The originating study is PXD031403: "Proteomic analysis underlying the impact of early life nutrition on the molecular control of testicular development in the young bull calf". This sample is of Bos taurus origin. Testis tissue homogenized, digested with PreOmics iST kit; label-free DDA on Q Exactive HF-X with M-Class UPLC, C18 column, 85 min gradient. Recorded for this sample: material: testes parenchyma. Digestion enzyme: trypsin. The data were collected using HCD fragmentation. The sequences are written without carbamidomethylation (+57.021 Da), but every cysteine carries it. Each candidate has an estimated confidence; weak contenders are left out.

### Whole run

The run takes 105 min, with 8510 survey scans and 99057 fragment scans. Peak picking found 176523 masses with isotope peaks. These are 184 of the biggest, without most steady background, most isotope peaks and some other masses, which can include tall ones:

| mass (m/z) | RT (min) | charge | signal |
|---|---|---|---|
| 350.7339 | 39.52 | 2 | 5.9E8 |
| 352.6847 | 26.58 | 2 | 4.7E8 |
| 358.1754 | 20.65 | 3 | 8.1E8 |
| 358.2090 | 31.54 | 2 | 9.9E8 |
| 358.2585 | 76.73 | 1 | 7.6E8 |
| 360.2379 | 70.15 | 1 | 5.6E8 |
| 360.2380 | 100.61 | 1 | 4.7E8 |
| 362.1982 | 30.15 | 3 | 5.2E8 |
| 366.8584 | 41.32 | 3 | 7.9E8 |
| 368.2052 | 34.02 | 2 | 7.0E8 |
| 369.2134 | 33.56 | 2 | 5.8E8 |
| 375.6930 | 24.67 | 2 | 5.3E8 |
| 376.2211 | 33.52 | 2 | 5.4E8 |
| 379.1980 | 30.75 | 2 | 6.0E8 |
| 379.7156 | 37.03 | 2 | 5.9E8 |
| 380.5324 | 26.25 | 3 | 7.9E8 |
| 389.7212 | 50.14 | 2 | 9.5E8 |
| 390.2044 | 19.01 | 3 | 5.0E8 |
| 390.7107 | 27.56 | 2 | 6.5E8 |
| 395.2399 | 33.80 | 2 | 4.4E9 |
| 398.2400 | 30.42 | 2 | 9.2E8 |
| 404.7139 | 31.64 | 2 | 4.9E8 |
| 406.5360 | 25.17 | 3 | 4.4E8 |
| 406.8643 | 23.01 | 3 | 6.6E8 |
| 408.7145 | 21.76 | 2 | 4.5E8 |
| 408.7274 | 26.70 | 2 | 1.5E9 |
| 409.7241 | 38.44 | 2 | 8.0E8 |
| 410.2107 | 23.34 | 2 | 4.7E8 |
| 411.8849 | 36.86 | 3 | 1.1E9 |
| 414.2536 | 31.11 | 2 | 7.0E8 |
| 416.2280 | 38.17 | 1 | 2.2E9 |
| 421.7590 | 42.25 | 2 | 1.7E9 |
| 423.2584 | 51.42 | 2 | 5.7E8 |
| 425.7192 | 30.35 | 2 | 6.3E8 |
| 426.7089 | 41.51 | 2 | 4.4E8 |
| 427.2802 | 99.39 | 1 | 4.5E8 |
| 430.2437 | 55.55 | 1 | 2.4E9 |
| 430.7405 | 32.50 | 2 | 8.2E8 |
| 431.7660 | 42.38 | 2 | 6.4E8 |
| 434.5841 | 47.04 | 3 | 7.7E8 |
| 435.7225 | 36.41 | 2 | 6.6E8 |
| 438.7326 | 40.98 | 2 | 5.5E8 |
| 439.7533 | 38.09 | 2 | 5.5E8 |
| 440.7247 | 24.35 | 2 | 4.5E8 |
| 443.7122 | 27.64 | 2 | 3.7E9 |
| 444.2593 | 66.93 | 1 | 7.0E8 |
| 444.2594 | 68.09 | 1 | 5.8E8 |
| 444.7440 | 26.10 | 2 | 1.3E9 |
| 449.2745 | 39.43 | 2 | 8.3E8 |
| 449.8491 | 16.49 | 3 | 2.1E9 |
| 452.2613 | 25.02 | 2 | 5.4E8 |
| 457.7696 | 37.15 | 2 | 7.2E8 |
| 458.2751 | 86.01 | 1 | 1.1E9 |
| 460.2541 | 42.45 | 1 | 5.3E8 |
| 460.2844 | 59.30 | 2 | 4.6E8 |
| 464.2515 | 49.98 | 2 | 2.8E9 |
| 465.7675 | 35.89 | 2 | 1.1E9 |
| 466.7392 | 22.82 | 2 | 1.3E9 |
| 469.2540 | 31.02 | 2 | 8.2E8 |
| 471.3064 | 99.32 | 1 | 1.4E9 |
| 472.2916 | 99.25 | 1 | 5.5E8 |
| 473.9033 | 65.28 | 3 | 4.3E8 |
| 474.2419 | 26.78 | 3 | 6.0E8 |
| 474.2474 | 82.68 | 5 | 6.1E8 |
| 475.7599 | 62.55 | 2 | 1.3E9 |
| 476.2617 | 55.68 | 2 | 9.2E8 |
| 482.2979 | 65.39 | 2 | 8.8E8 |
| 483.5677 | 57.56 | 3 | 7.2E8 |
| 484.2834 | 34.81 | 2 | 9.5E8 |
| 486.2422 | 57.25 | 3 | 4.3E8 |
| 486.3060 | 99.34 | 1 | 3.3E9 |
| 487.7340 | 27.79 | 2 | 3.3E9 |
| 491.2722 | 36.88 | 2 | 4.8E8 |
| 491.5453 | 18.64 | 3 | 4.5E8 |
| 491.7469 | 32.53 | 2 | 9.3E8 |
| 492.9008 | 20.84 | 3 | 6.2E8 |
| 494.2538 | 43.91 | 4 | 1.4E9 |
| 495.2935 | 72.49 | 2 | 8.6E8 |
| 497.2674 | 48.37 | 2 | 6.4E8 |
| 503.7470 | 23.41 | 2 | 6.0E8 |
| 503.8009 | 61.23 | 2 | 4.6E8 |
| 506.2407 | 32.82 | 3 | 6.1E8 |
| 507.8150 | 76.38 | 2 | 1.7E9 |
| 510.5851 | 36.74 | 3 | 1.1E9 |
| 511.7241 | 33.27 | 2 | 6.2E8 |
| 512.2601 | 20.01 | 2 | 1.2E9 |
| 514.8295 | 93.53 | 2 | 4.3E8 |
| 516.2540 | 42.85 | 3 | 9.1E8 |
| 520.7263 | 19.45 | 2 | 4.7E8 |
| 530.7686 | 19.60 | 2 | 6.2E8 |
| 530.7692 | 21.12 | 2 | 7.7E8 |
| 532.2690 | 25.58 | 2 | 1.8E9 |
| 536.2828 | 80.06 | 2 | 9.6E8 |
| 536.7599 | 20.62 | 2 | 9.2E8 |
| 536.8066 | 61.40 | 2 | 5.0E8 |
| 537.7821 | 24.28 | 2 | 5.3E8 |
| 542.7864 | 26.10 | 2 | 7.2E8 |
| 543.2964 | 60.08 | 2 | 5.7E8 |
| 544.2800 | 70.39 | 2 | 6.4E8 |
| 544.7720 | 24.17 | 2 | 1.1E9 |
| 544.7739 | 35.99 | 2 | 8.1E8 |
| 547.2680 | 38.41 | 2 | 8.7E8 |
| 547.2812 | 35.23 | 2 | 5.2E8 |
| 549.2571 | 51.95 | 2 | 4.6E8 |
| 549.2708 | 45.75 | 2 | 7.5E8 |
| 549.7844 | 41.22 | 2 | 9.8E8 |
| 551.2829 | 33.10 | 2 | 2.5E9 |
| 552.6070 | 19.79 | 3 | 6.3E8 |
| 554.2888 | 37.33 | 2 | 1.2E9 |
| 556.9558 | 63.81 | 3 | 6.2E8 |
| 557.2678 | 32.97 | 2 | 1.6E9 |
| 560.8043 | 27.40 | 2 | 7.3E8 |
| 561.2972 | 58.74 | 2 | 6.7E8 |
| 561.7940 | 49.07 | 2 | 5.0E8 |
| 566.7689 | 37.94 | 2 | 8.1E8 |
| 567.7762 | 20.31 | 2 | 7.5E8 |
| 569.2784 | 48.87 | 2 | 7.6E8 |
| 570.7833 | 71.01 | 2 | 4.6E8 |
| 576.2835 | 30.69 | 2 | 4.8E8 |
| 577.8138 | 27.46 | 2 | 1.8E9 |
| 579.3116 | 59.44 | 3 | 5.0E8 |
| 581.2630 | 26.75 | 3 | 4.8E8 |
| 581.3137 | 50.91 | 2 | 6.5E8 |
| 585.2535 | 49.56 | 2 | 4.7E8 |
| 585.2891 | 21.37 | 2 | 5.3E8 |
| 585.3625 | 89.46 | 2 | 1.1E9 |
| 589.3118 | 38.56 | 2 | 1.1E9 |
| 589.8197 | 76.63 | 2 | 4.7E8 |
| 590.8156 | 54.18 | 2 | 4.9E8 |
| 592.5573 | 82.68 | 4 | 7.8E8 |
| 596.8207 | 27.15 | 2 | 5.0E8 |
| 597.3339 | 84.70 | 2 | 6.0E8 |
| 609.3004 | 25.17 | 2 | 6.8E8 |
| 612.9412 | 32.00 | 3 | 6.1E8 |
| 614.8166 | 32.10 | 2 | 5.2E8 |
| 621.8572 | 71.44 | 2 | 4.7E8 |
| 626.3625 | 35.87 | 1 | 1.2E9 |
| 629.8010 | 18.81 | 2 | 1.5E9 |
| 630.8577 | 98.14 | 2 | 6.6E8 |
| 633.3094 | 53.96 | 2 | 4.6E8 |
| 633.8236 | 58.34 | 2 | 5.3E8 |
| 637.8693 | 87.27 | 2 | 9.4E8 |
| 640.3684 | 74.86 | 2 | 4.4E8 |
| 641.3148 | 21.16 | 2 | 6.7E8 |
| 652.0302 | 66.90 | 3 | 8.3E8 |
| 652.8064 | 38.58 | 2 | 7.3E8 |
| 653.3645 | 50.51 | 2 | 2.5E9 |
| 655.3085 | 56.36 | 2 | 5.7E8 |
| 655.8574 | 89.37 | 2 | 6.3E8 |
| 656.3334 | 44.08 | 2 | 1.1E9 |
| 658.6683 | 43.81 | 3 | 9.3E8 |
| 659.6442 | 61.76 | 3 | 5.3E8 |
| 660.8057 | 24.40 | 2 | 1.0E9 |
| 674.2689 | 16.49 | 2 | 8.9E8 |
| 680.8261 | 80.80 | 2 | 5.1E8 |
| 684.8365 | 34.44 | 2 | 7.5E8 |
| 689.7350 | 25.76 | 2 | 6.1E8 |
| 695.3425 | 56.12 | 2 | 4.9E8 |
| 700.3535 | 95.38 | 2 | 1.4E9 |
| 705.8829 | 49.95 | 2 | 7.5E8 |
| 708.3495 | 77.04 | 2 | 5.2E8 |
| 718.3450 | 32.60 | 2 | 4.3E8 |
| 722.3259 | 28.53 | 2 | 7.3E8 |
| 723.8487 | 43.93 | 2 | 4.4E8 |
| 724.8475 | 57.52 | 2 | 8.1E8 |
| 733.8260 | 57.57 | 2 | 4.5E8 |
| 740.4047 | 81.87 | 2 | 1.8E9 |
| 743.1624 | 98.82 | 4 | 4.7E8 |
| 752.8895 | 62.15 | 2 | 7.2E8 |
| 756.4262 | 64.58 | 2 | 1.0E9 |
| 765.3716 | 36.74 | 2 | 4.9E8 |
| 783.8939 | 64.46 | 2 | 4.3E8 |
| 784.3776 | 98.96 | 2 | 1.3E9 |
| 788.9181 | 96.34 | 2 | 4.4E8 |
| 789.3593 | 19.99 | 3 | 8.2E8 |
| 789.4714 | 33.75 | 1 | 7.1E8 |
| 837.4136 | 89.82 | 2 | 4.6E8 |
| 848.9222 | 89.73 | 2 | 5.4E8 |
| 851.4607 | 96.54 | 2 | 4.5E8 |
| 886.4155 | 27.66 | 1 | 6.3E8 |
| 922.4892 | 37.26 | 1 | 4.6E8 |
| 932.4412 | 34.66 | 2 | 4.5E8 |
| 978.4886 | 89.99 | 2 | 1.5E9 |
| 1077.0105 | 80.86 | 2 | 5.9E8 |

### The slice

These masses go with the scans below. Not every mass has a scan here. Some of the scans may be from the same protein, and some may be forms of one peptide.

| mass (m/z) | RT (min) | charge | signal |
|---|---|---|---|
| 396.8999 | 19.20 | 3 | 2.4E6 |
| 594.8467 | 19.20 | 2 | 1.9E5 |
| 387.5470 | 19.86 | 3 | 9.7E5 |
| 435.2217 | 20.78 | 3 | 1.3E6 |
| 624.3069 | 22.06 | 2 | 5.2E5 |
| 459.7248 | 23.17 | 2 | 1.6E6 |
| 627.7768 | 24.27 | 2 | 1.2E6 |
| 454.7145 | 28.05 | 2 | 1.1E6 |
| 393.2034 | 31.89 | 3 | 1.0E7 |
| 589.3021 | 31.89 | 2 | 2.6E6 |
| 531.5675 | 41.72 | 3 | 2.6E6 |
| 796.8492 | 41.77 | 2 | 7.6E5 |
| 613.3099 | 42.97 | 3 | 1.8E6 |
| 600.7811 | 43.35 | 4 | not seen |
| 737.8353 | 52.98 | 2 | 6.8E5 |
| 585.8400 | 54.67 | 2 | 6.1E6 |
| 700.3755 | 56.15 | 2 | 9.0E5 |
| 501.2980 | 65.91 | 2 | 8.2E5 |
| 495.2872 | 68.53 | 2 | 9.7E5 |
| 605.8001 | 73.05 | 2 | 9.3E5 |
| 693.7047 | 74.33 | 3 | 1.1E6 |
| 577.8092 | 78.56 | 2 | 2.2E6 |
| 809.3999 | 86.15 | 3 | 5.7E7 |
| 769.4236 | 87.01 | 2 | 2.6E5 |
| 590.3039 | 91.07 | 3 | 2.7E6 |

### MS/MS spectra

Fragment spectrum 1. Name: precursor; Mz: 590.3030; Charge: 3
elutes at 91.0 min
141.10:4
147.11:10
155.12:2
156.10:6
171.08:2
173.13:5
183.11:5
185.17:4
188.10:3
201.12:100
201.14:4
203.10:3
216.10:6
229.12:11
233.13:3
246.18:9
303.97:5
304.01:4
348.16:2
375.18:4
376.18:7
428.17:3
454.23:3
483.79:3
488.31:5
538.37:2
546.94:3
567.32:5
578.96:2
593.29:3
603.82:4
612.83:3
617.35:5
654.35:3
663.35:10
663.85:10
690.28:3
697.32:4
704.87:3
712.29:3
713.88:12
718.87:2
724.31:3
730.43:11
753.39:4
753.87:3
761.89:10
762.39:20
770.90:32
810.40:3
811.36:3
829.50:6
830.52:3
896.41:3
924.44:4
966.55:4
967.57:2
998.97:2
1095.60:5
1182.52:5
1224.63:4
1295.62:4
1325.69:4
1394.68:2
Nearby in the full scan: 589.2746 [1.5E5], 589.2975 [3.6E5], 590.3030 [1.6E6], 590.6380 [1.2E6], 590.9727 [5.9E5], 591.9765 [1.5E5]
Explained peaks: {"147.11": "y1+", "246.18": "y2+", "488.31": "y4+", "617.35": "y5+", "730.43": "y6+", "829.50": "y7+", "966.55": "y8+", "483.79": "y8++", "1095.60": "y9+", "1224.63": "y10+", "612.83": "y10++", "1325.69": "y11+", "663.35": "y11++", "713.88": "y12++", "770.90": "y13++", "229.12": "b2+", "603.82": "y10-H2O++", "654.35": "y11-H2O++", "704.87": "y12-H2O++", "761.89": "y13-H2O++", "762.39": "y13-NH3++", "697.32": "b12-NH3++", "201.12": "a2+", "188.10": "internal-NT-CO", "203.10": "internal-TT", "216.10": "internal-NT", "663.85": "y11++ 13C"}
Proposed peptides:
* DINTTEEHVLEEIVK (near certain, 99%)

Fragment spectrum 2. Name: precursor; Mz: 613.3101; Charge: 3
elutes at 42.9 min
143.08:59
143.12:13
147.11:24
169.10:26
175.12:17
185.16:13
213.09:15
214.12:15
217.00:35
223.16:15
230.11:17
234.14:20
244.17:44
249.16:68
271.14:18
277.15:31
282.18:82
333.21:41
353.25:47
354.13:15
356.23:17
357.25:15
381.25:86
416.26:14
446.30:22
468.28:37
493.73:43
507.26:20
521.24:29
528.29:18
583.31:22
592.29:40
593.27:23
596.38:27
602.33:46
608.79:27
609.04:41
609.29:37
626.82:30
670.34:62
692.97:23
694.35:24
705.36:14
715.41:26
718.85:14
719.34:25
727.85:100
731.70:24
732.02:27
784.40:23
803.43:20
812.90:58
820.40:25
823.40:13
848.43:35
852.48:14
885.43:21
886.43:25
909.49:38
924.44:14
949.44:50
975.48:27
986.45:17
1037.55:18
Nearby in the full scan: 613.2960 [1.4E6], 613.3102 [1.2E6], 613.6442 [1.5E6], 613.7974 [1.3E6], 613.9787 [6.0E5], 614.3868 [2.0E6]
Explained peaks: {"175.12": "y1+", "416.26": "y3+", "602.33": "y5+", "715.41": "y6+", "852.48": "y7+", "909.49": "y8+", "1037.55": "y9+", "583.31": "y11++", "626.82": "y12++", "670.34": "y13++", "727.85": "y14++", "784.40": "y15++", "812.90": "y16++", "848.43": "y17++", "143.08": "b2+", "214.12": "b3+", "271.14": "b4+", "986.45": "b12+", "718.85": "y14-H2O++", "719.34": "y14-NH3++", "823.40": "b18-H2O++"}
Proposed peptides:
* AAAGLDSSGAQGHLGELQR (near certain, 99%)

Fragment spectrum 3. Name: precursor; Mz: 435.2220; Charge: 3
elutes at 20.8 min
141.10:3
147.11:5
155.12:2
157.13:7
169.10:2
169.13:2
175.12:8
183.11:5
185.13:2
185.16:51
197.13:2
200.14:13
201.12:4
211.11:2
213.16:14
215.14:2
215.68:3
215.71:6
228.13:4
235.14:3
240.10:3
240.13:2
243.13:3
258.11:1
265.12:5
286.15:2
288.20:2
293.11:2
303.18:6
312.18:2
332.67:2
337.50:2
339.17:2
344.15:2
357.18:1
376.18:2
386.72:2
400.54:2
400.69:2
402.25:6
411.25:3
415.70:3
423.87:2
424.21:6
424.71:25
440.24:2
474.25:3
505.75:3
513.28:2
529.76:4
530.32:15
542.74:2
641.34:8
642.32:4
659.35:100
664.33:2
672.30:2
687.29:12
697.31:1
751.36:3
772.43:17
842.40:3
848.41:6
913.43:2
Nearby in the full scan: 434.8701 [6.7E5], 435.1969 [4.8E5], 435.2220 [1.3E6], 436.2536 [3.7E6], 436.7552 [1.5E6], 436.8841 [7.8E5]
Explained peaks: {"175.12": "y1+", "312.18": "y2+", "440.24": "y3+", "664.33": "y5+", "332.67": "y5++", "751.36": "y6+", "376.18": "y6++", "848.41": "y7+", "424.71": "y7++", "474.25": "y8++", "228.13": "b2+", "357.18": "b3+", "415.70": "y7-H2O++", "529.76": "y9-H2O++", "211.11": "b2-NH3+", "339.17": "b3-H2O+", "200.14": "a2+"}
Proposed peptides:
* NLEVPSSHQHR (near certain, 99%)

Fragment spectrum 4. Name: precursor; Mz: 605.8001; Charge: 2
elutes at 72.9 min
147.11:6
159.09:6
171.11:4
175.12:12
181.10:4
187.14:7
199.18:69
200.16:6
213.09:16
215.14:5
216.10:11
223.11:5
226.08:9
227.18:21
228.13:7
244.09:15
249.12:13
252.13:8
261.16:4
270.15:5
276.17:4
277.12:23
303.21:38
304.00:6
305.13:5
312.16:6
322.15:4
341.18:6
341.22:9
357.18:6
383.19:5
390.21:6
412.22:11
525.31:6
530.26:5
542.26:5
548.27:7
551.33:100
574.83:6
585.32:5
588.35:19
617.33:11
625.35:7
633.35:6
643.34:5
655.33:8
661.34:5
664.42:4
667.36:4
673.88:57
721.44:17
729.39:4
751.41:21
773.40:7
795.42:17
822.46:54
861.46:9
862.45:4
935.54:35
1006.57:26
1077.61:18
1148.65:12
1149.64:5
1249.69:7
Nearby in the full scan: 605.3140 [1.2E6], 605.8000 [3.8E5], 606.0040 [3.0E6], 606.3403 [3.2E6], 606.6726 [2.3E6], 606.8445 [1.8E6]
Explained peaks: {"147.11": "y1+", "261.16": "y2+", "633.35": "y5+", "861.46": "y7+", "729.39": "y6-NH3+", "322.15": "a2+", "159.09": "W immonium"}
Proposed peptides:
* WYDLMIQNK (very likely, 90%)

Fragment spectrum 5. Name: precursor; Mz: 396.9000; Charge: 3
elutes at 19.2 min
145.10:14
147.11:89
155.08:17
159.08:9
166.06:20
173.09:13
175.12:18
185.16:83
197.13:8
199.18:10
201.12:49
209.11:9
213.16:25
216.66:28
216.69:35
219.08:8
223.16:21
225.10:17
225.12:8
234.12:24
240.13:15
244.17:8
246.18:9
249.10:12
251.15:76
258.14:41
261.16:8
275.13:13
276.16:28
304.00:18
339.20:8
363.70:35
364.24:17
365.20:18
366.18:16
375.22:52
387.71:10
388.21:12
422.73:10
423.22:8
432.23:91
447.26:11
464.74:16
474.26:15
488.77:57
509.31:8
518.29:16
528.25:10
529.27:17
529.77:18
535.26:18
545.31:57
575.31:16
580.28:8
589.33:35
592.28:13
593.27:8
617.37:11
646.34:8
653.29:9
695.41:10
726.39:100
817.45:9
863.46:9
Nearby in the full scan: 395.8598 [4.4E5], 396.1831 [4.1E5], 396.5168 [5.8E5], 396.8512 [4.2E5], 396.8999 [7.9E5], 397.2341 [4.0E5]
Explained peaks: {"147.11": "y1+", "246.18": "y2+", "447.26": "y4+", "518.29": "y5+", "589.33": "y6+", "726.39": "y7+", "363.70": "y7++", "863.46": "y8+", "432.23": "y8++", "488.77": "y9++", "545.31": "y10++", "213.16": "b2+", "423.22": "y8-H2O++", "185.16": "a2+", "209.11": "internal-HA", "223.16": "internal-LH-CO", "251.15": "internal-LH", "275.13": "internal-HH", "364.24": "internal-LLH", "388.21": "internal-LHH"}
Proposed peptides:
* VLLHHAANSVK (near certain, 99%)

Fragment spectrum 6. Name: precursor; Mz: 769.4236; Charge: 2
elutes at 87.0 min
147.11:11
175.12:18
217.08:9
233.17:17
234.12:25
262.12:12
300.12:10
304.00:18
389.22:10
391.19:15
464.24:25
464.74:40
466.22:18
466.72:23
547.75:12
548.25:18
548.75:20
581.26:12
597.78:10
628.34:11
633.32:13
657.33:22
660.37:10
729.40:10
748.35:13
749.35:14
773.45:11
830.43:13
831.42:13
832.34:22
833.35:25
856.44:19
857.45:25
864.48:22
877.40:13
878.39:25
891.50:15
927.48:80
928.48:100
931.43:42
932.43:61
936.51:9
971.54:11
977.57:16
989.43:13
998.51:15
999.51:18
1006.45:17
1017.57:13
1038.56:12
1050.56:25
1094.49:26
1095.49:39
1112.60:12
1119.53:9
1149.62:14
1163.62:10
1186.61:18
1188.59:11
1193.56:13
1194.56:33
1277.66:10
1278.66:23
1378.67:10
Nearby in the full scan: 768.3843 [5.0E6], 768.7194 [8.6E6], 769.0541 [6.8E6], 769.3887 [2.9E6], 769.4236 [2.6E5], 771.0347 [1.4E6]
Explained peaks: {"175.12": "y1+", "660.37": "y6+", "773.45": "y7+", "936.51": "y8+", "1050.56": "y9+", "1149.62": "y10+", "389.22": "b3+", "233.17": "a2+"}
Proposed peptides:
* FIQVNYLESGIVR (very likely, 90%)

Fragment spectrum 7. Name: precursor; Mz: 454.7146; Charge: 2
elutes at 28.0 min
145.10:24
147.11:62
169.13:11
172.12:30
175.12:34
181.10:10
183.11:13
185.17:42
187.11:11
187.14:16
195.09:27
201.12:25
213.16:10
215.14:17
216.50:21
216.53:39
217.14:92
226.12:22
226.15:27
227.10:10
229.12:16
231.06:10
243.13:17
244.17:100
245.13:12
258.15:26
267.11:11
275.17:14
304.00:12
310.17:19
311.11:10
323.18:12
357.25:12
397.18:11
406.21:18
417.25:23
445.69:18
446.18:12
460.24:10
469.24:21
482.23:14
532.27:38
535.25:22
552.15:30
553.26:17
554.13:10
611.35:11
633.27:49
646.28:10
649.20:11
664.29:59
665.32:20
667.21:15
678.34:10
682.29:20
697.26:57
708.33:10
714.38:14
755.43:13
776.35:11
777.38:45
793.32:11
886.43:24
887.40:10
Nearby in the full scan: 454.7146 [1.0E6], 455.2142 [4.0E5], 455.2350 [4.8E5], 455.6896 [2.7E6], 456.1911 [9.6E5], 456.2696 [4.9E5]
Explained peaks: {"147.11": "y1+", "275.17": "y2+", "406.21": "y3+", "535.25": "y4+", "664.29": "y5+", "777.38": "y6+", "245.13": "b2+", "258.15": "y2-NH3+", "646.28": "y5-H2O+", "217.14": "a2+"}
Proposed peptides:
* MLEEMQK (near certain, 99%)

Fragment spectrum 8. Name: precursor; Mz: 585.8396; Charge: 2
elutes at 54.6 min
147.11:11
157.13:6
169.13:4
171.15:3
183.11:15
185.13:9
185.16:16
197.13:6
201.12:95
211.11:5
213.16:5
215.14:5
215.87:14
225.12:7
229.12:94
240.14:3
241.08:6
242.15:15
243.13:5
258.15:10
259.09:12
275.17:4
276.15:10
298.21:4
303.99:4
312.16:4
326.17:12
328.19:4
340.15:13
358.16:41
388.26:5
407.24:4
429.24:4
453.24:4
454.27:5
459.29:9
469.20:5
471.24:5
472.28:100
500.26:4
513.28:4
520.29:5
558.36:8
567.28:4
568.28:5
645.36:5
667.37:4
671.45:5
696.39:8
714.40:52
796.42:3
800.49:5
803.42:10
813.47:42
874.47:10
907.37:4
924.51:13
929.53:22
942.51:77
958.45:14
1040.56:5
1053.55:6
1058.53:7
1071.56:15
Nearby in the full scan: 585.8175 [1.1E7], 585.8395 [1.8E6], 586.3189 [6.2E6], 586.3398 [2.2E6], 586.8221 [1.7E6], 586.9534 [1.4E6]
Explained peaks: {"147.11": "y1+", "275.17": "y2+", "388.26": "y3+", "459.29": "y4+", "558.36": "y5+", "671.45": "y6+", "800.49": "y7+", "929.53": "y8+", "242.15": "b2+", "258.15": "y2-NH3+", "1040.56": "y9-NH3+", "520.29": "y9-H2O++", "225.12": "b2-NH3+"}
Proposed peptides:
* LQEEIVALQK (very likely, 90%)
Likely co-fragmented peptide: VEEVELPVEK (2+), giving b2+ 229.12, y2+ 276.15, b3+ 358.16, y4+ 472.28, y6+ 714.40, y7+ 813.47, y8+ 942.51, y9+ 1071.56

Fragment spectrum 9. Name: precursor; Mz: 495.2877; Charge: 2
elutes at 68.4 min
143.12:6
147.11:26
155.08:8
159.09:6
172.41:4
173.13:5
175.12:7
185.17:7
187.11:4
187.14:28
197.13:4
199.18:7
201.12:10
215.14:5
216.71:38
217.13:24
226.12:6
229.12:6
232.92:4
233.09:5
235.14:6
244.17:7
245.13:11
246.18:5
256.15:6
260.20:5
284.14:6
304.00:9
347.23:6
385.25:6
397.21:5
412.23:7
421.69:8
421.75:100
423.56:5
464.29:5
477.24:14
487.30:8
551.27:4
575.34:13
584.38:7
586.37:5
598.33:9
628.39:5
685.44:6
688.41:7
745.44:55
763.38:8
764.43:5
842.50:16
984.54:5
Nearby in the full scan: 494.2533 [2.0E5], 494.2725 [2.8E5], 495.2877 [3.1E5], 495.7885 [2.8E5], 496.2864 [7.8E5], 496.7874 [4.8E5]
Explained peaks: {"147.11": "y1+", "246.18": "y2+", "347.23": "y3+", "575.34": "y5+", "745.44": "y7+", "842.50": "y8+", "421.75": "y8++", "245.13": "b2+", "215.14": "y4-NH3++", "284.14": "b3-H2O+", "217.13": "a2+", "155.08": "internal-PG", "173.13": "internal-VT-CO", "201.12": "internal-VT", "229.12": "internal-EV", "397.21": "internal-PGIE"}
Proposed peptides:
* FPGIEVTVK (near certain, 99%)

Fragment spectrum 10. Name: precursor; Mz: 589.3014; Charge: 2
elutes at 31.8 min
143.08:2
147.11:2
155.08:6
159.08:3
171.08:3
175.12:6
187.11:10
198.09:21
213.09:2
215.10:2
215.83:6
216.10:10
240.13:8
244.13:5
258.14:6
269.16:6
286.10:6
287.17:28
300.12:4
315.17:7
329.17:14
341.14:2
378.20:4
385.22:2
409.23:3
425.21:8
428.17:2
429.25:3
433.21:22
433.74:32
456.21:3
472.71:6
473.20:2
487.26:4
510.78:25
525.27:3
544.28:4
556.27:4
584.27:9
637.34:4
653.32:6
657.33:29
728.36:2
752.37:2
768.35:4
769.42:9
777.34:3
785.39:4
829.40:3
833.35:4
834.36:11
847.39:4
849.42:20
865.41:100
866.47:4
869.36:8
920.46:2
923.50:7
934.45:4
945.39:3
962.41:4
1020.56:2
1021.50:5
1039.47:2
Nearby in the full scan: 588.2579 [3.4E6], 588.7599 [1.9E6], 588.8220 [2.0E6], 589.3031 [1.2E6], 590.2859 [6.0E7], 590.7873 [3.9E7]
Explained peaks: {"175.12": "y1+", "409.23": "y3+", "637.34": "y5+", "752.37": "y6+", "849.42": "y7+", "425.21": "y7++", "920.46": "y8+", "258.14": "b3+", "240.13": "b3-H2O+"}
Proposed peptides:
* GSLAPDVEPHR (very likely, 90%)

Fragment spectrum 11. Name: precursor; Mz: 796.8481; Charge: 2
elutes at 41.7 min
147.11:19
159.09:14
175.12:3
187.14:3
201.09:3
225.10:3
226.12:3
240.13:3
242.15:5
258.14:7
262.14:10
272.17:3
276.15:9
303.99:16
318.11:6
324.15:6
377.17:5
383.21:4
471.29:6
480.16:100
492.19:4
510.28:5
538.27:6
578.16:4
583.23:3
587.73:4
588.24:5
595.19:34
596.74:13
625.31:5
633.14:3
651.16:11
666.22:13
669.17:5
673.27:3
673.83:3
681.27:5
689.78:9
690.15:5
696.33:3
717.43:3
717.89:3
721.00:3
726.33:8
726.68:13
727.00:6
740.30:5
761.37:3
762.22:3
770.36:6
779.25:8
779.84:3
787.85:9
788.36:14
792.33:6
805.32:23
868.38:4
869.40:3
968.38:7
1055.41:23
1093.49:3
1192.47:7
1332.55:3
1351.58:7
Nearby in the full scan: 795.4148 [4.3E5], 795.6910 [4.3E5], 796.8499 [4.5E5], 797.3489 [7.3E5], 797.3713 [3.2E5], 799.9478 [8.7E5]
Explained peaks: {"147.11": "y1+", "262.14": "y2+", "377.17": "y3+", "492.19": "y4+", "805.32": "y7+", "968.38": "y8+", "1055.41": "y9+", "1192.47": "y10+", "596.74": "y10++", "689.78": "y11++", "740.30": "y12++", "538.27": "b4+", "625.31": "b5+", "788.36": "b6+", "587.73": "y10-H2O++", "681.27": "y11-NH3++", "383.21": "b3-H2O+", "770.36": "b6-H2O+", "187.14": "a2+", "510.28": "a4+", "787.85": "p-H2O++", "159.09": "W immonium", "588.24": "y10-H2O++ 13C"}
Proposed peptides:
* LTWHSYPSEDDDK (near certain, 99%)

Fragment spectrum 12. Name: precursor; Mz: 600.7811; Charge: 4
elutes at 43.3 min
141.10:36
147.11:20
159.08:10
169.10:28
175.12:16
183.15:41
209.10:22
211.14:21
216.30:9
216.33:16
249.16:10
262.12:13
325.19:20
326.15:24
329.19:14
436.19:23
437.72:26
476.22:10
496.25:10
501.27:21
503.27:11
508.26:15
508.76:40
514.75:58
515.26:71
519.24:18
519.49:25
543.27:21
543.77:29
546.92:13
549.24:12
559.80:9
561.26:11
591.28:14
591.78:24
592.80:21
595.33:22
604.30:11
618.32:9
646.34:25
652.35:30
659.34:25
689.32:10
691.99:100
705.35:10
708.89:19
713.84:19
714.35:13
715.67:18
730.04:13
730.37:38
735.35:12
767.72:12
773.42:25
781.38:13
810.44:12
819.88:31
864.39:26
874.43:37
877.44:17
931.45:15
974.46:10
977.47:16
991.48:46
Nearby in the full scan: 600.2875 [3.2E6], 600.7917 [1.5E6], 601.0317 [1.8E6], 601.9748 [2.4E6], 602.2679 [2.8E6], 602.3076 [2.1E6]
Explained peaks: {"175.12": "y1+", "604.30": "y5+", "735.35": "y6+", "864.39": "y7+", "977.47": "y8+", "713.84": "y13++", "476.22": "y13+++", "819.88": "y15++", "546.92": "y15+++", "691.99": "y20+++", "715.67": "y21+++", "561.26": "y22++++", "159.08": "b2+"}
Proposed peptides:
* ASPAPGSGHPDGPGTHLEMNSLDR (very likely, 90%)
Likely co-fragmented peptide: GGGPGPMGLM[Oxidation]GPR (2+), giving b5+ 326.15, y3+ 329.19, y6+ 646.34, y8+ 874.43, y9+ 931.45

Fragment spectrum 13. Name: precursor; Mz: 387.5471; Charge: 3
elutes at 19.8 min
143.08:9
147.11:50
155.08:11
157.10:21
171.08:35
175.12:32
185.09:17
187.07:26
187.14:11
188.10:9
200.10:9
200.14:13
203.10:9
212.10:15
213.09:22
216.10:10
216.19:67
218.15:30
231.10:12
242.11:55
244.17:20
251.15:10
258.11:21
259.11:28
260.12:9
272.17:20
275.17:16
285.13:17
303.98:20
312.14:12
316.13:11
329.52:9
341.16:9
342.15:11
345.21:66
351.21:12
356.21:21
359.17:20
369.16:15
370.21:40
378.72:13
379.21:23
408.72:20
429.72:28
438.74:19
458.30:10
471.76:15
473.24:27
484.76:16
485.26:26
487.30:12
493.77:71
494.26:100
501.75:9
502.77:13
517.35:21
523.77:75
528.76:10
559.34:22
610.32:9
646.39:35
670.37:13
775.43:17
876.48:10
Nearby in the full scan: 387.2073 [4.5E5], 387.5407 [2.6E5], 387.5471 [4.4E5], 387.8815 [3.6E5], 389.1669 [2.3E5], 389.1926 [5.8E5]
Explained peaks: {"147.11": "y1+", "517.35": "y4+", "646.39": "y5+", "775.43": "y6+", "876.48": "y7+", "438.74": "y7++", "502.77": "y8++", "157.10": "b2+", "200.14": "y3-NH3++", "379.21": "y6-H2O++", "493.77": "y8-H2O++", "494.26": "y8-NH3++"}
Proposed peptides:
* GVQTEETLRK (near certain, 99%)

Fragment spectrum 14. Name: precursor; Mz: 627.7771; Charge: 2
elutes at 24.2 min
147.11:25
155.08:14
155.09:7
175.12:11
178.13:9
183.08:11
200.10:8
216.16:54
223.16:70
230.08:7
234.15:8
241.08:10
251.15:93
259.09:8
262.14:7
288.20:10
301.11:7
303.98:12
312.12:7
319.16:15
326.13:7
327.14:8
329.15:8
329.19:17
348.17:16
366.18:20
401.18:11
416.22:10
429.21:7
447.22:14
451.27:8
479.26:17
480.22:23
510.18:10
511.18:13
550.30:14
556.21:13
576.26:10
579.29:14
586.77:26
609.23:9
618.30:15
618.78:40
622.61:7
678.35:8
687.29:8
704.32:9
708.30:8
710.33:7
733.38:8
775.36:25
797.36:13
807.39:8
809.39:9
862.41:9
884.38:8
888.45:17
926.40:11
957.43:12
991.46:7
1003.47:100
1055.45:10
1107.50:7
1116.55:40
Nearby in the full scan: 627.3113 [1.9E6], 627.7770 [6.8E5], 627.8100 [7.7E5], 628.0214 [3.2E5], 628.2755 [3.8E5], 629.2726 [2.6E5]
Explained peaks: {"175.12": "y1+", "480.22": "y4+", "579.29": "y5+", "710.33": "y6+", "797.36": "y7+", "926.40": "y8+", "1055.45": "y9+", "200.10": "b2+", "329.15": "b3+", "416.22": "y4-CH4SO+", "862.41": "y8-CH4SO+", "991.46": "y9-CH4SO+", "183.08": "b2-NH3+", "312.12": "b3-NH3+", "618.78": "p-H2O++"}
Proposed peptides:
* QAEESMVASM[Oxidation]R (near certain, 99%)
Likely co-fragmented peptide: HLDIAQEQGDK (2+), giving y1+ 147.11, b2+ 251.15, y2+ 262.14, y3+ 319.16, b3+ 366.18, y4+ 447.22, b4+ 479.26, b5+ 550.30, y5+ 576.26, b6+ 678.35, y6+ 704.32, y7+ 775.36, b7+ 807.39, y8+ 888.45, y9+ 1003.47, b10+ 1107.50, y10+ 1116.55

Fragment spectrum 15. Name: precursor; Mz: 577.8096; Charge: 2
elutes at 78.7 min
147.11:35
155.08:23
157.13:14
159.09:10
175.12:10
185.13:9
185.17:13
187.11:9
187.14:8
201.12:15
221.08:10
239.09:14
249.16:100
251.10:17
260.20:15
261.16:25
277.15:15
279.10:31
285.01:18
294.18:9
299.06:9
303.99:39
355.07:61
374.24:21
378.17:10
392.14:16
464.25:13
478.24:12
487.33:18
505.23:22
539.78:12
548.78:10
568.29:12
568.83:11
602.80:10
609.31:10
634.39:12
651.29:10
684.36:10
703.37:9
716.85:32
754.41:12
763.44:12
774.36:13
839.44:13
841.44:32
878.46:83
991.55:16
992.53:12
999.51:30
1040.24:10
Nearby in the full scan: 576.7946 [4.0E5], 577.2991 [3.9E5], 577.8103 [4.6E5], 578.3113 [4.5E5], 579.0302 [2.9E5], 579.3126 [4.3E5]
Explained peaks: {"147.11": "y1+", "261.16": "y2+", "374.24": "y3+", "487.33": "y4+", "634.39": "y5+", "763.44": "y6+", "878.46": "y7+", "991.55": "y8+", "277.15": "b2+", "249.16": "a2+", "505.23": "internal-LDEF"}
Proposed peptides:
* YLDEFLLNK (near certain, 99%)

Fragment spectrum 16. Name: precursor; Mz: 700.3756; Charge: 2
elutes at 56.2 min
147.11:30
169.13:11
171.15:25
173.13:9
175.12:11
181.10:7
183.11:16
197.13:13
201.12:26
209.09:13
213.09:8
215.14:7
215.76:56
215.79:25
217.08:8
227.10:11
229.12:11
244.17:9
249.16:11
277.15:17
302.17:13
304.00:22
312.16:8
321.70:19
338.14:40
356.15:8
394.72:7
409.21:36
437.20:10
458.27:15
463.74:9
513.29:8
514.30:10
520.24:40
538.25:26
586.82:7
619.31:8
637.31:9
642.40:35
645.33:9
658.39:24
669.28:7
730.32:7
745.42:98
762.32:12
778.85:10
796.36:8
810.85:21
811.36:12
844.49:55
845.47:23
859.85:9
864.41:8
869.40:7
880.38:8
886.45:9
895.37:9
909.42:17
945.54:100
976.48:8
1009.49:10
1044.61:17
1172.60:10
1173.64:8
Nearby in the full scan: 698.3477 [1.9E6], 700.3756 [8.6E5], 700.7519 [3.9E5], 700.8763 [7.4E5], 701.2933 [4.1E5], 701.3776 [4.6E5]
Explained peaks: {"302.17": "y3+", "458.27": "y4+", "658.39": "y6+", "745.42": "y7+", "844.49": "y8+", "945.54": "y9+", "1044.61": "y10+", "1173.64": "y11+", "227.10": "b2+", "356.15": "b3+", "209.09": "b2-H2O+", "338.14": "b3-H2O+", "437.20": "b4-H2O+", "538.25": "b5-H2O+"}
Proposed peptides:
* EPEVTVSSIRPVS (near certain, 99%)

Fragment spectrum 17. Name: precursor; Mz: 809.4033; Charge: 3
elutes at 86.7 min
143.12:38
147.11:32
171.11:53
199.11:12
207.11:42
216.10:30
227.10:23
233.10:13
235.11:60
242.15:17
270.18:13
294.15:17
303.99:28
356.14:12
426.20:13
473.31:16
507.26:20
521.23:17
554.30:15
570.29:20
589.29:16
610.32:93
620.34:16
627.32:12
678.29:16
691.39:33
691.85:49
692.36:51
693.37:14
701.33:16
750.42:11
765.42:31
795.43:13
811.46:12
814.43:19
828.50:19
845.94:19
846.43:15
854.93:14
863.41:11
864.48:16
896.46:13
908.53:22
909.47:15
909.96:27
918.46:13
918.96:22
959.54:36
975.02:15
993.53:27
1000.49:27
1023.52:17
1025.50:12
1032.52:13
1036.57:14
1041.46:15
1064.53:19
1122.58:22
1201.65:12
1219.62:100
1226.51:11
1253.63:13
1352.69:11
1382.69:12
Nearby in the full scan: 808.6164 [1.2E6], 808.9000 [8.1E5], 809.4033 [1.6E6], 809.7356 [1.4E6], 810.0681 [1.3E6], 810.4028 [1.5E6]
Explained peaks: {"147.11": "y1+", "294.15": "y2+", "554.30": "y4+", "701.33": "y5+", "814.43": "y6+", "1000.49": "y8+", "171.11": "b2+", "795.43": "b7+", "908.53": "b8+", "1036.57": "b10+", "750.42": "y6-CH4SO+", "1023.52": "y9-CH4SO+", "854.93": "b17-NH3++", "143.12": "a2+"}
Proposed peptides:
* GLEPERIIGATDSSGELM[Oxidation]FLM[Oxidation]K (very likely, 90%)
Likely co-fragmented peptide: SFYPEEVSSMVLTK (2+), giving b2+ 235.11, y7+ 765.42, y8+ 864.48, y9+ 993.53, y11+ 1219.62, y12+ 1382.69

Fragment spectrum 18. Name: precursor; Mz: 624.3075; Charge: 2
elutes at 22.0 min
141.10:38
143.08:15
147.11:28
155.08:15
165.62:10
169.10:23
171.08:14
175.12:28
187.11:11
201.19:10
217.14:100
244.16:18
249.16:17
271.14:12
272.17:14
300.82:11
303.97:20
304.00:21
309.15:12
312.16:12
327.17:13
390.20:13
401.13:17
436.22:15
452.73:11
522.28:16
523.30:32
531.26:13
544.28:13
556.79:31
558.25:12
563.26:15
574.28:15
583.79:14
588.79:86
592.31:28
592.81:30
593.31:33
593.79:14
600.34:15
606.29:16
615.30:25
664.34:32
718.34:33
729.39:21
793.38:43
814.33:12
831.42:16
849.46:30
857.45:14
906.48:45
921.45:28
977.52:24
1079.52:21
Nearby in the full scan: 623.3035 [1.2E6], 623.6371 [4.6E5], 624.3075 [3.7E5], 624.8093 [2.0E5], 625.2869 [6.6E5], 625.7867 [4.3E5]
Explained peaks: {"175.12": "y1+", "593.31": "y5+", "664.34": "y6+", "793.38": "y7+", "921.45": "y8+", "1079.52": "y10+", "588.79": "y11++", "169.10": "b2+", "327.17": "b4+", "600.34": "y6-CH4SO+", "729.39": "y7-CH4SO+", "857.45": "y8-CH4SO+", "531.26": "y10-H2O++", "556.79": "y11-CH4SO++", "309.15": "b4-H2O+", "141.10": "a2+", "615.30": "p-H2O++"}
Proposed peptides:
* APGTQEAATM[Oxidation]VR (near certain, 99%)

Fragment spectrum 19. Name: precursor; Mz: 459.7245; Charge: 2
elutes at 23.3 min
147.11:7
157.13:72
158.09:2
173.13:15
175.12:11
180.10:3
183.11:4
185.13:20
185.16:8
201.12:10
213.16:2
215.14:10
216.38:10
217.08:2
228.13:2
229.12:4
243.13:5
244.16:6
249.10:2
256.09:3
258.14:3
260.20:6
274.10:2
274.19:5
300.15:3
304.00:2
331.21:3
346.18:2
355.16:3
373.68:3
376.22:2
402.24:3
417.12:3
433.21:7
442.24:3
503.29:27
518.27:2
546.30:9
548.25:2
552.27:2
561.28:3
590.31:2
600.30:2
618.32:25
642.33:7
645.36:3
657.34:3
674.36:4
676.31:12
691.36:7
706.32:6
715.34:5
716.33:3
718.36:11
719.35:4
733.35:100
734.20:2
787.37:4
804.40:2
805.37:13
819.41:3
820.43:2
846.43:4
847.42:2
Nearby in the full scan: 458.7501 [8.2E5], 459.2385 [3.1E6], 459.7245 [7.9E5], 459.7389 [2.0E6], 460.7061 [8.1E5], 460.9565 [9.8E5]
Explained peaks: {"147.11": "y1+", "260.20": "y2+", "561.28": "y5+", "676.31": "y6+", "805.37": "y7+", "243.13": "b2+", "215.14": "a2+"}
Proposed peptides:
* IEDGEDLK (very likely, 90%)

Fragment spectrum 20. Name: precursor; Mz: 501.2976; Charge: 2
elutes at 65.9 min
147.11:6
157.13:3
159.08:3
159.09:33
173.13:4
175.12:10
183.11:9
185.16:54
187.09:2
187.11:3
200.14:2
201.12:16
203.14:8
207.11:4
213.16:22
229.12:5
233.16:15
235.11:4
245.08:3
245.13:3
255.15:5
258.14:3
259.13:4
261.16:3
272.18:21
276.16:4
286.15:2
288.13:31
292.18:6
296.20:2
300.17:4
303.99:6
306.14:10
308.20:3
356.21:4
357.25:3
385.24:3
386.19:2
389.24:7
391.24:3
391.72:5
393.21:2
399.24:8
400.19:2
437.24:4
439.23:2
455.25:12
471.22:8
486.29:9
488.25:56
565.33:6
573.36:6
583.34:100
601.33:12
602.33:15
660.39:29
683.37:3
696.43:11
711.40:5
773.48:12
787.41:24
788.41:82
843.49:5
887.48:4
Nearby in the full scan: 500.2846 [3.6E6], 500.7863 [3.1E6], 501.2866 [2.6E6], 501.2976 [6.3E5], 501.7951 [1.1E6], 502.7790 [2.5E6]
Explained peaks: {"147.11": "y1+", "276.16": "y2+", "389.24": "y3+", "573.36": "y5+", "660.39": "y6+", "773.48": "y7+", "229.12": "b2+", "258.14": "y2-H2O+", "259.13": "y2-NH3+", "201.12": "a2+"}
Proposed peptides:
* EVISALLEK (very likely, 90%)
Likely co-fragmented peptide: LVWIPSER (2+), giving y1+ 175.12, b2+ 213.16, b3+ 399.24, y4+ 488.25, y5+ 601.33, y6+ 787.41

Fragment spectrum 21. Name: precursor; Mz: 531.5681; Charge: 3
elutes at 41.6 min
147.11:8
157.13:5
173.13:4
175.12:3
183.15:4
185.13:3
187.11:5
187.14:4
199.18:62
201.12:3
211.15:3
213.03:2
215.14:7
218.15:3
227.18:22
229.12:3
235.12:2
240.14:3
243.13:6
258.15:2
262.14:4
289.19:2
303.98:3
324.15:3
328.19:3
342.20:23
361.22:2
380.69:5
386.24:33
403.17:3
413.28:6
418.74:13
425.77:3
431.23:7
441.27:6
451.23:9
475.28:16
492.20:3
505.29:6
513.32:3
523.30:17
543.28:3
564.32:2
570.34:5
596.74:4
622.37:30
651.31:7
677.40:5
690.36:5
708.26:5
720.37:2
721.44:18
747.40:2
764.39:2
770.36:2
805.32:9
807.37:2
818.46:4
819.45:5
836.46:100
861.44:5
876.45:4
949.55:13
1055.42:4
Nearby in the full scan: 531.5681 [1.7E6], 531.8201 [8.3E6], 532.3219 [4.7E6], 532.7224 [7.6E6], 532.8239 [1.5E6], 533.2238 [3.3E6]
The same neutral mass as scan 11, in a different charge state and at about the same time. Recurring here: scan 11's y1+, y2+, y4+, y7+, y9+ and y10++.
Explained peaks: {"147.11": "y1+", "262.14": "y2+", "492.20": "y4+", "805.32": "y7+", "403.17": "y7++", "1055.42": "y9+", "596.74": "y10++", "215.14": "b2+", "770.36": "b6-H2O+", "187.14": "a2+"}
Proposed peptides:
* LTWHSYPSEDDDK (very likely, 90%)

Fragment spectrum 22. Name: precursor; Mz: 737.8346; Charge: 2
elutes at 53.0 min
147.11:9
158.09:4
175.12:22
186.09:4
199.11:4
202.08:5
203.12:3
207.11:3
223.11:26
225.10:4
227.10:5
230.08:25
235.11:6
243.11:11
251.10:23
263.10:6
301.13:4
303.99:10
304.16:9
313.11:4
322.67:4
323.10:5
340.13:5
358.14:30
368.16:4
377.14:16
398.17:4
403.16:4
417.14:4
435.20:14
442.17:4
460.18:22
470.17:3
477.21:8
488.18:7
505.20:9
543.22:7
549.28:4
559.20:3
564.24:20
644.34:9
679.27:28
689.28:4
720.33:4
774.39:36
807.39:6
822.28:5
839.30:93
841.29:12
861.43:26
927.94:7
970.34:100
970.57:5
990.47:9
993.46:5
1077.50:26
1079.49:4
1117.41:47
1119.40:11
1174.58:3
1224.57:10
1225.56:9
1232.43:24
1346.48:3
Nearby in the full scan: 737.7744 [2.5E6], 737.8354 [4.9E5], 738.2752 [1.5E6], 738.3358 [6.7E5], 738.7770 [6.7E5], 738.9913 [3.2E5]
Explained peaks: {"175.12": "y1+", "549.28": "y4+", "774.39": "y6+", "861.43": "y7+", "990.47": "y8+", "1077.50": "y9+", "1224.57": "y10+", "251.10": "b2+", "398.17": "b3+", "158.09": "y1-NH3+", "223.11": "a2+"}
Proposed peptides:
* SYFSESPQTCLR (near certain, 99%)
Likely co-fragmented peptide: GANDFMCDEMER (2+), giving b3+ 243.11, y2+ 304.16, b4+ 358.14, y3+ 435.20, b5+ 505.20, y4+ 564.24, y5+ 679.27, y6+ 839.30, y7+ 970.34, y8+ 1117.41, y9+ 1232.43, y10+ 1346.48

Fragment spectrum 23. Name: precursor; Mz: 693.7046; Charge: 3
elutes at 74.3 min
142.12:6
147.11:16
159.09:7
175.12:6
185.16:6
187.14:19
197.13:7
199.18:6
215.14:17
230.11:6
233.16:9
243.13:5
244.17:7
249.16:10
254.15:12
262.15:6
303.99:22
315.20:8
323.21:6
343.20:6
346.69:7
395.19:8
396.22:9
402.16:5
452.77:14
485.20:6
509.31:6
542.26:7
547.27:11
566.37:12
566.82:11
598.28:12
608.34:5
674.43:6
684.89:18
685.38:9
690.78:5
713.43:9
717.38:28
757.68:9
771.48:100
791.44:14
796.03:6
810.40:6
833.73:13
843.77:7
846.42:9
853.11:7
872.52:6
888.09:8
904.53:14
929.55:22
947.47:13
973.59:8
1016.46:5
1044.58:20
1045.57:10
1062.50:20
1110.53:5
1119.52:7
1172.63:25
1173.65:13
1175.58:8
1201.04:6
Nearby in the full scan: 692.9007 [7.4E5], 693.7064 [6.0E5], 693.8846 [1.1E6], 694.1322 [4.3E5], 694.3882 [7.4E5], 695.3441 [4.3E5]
Explained peaks: {"147.11": "y1+", "547.27": "y5+", "717.38": "y7+", "846.42": "y8+", "947.47": "y9+", "1062.50": "y10+", "1175.58": "y11+", "346.69": "b6++", "791.44": "b7+", "396.22": "b7++", "904.53": "b8+", "452.77": "b8++", "509.31": "b9++", "566.82": "b10++", "685.38": "y13-H2O++", "608.34": "b11-H2O++"}
Proposed peptides:
* KPDHTLVLLDTEGLGDVEK (near certain, 99%)
Likely co-fragmented peptide: LTGADGTPPGFLLK (2+), giving b2+ 215.14, b4+ 343.20, y6+ 674.43, y7+ 771.48, b9+ 810.40, y8+ 872.52, y9+ 929.55, y12+ 1172.63

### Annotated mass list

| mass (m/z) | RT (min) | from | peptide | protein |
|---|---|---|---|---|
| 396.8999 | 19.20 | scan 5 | VLLHHAANSVK | ALDH5A1 |
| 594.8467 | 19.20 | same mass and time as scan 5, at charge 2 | VLLHHAANSVK | ALDH5A1 |
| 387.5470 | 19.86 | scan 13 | GVQTEETLRK | LOC781710 protein (Q0II27) |
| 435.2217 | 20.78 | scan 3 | NLEVPSSHQHR | MYO9B |
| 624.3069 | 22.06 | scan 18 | APGTQEAATM[Oxidation]VR | MYO9B |
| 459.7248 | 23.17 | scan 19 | IEDGEDLK | MYO9B |
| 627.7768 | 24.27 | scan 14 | QAEESMVASM[Oxidation]R | ARFGAP2 |
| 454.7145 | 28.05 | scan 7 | MLEEMQK | LOC781710 protein (Q0II27) |
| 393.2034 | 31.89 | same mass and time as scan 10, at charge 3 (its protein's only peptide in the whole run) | GSLAPDVEPHR | LAGE3 (rests on one peptide) |
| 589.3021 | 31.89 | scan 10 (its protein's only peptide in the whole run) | GSLAPDVEPHR | LAGE3 (rests on one peptide) |
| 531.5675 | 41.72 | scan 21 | LTWHSYPSEDDDK | CBX1 |
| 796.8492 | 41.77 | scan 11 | LTWHSYPSEDDDK | CBX1 |
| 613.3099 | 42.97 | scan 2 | AAAGLDSSGAQGHLGELQR | MYO9B |
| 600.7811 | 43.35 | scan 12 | ASPAPGSGHPDGPGTHLEMNSLDR | TOMM70 |
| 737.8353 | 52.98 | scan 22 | SYFSESPQTCLR | RNASEH2A |
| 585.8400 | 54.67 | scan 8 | LQEEIVALQK | LOC781710 protein (Q0II27) |
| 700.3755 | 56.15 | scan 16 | EPEVTVSSIRPVS | ARFGAP2 |
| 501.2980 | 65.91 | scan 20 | EVISALLEK | MYO9B |
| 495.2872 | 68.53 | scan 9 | FPGIEVTVK | RNASEH2A |
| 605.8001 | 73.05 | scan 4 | WYDLMIQNK | ALDH5A1 |
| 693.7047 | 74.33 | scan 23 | KPDHTLVLLDTEGLGDVEK | LOC781710 protein (Q0II27) |
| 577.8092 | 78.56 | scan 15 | YLDEFLLNK | MYO9B |
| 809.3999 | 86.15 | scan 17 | GLEPERIIGATDSSGELM[Oxidation]FLM[Oxidation]K | CBX1 |
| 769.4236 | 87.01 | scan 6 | FIQVNYLESGIVR | MYO9B |
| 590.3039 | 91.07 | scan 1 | DINTTEEHVLEEIVK | ACSS3 |

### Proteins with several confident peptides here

- Scans 2, 3, 6, 15, 18, 19 and 20: 7 peptides of Myosin IXB (MYO9B, E1BNV7). These scans cover residues 303-315, 375-382, 716-734, 920-928, 1456-1466, 1514-1522 and 2087-2098 of its 2160 residues.
- Scans 4 and 5: 2 peptides of Succinate-semialdehyde dehydrogenase (ALDH5A1, A0AAA9TXM1). These scans cover residues 118-126 and 282-292 of its 526 residues.
- Scans 7, 8, 13 and 23: 4 peptides of LOC781710 protein (LOC781710, Q0II27). These scans cover residues 126-144, 490-499, 541-547 and 608-617 of its 625 residues.
- Scans 9 and 22: 2 peptides of Ribonuclease H2 subunit A (RNASEH2A, Q2TBT5). These scans cover residues 158-166 and 271-282 of its 299 residues.
- Scans 11, 17 and 21: 2 peptides of Chromobox 1 (CBX1, G5E6N7). These scans cover residues 216-237 and 268-280 of its 285 residues.
- Scans 14 and 16: 2 peptides of ADP-ribosylation factor GTPase-activating protein 2 (ARFGAP2, A1L520). These scans cover residues 264-274 and 387-399 of its 520 residues.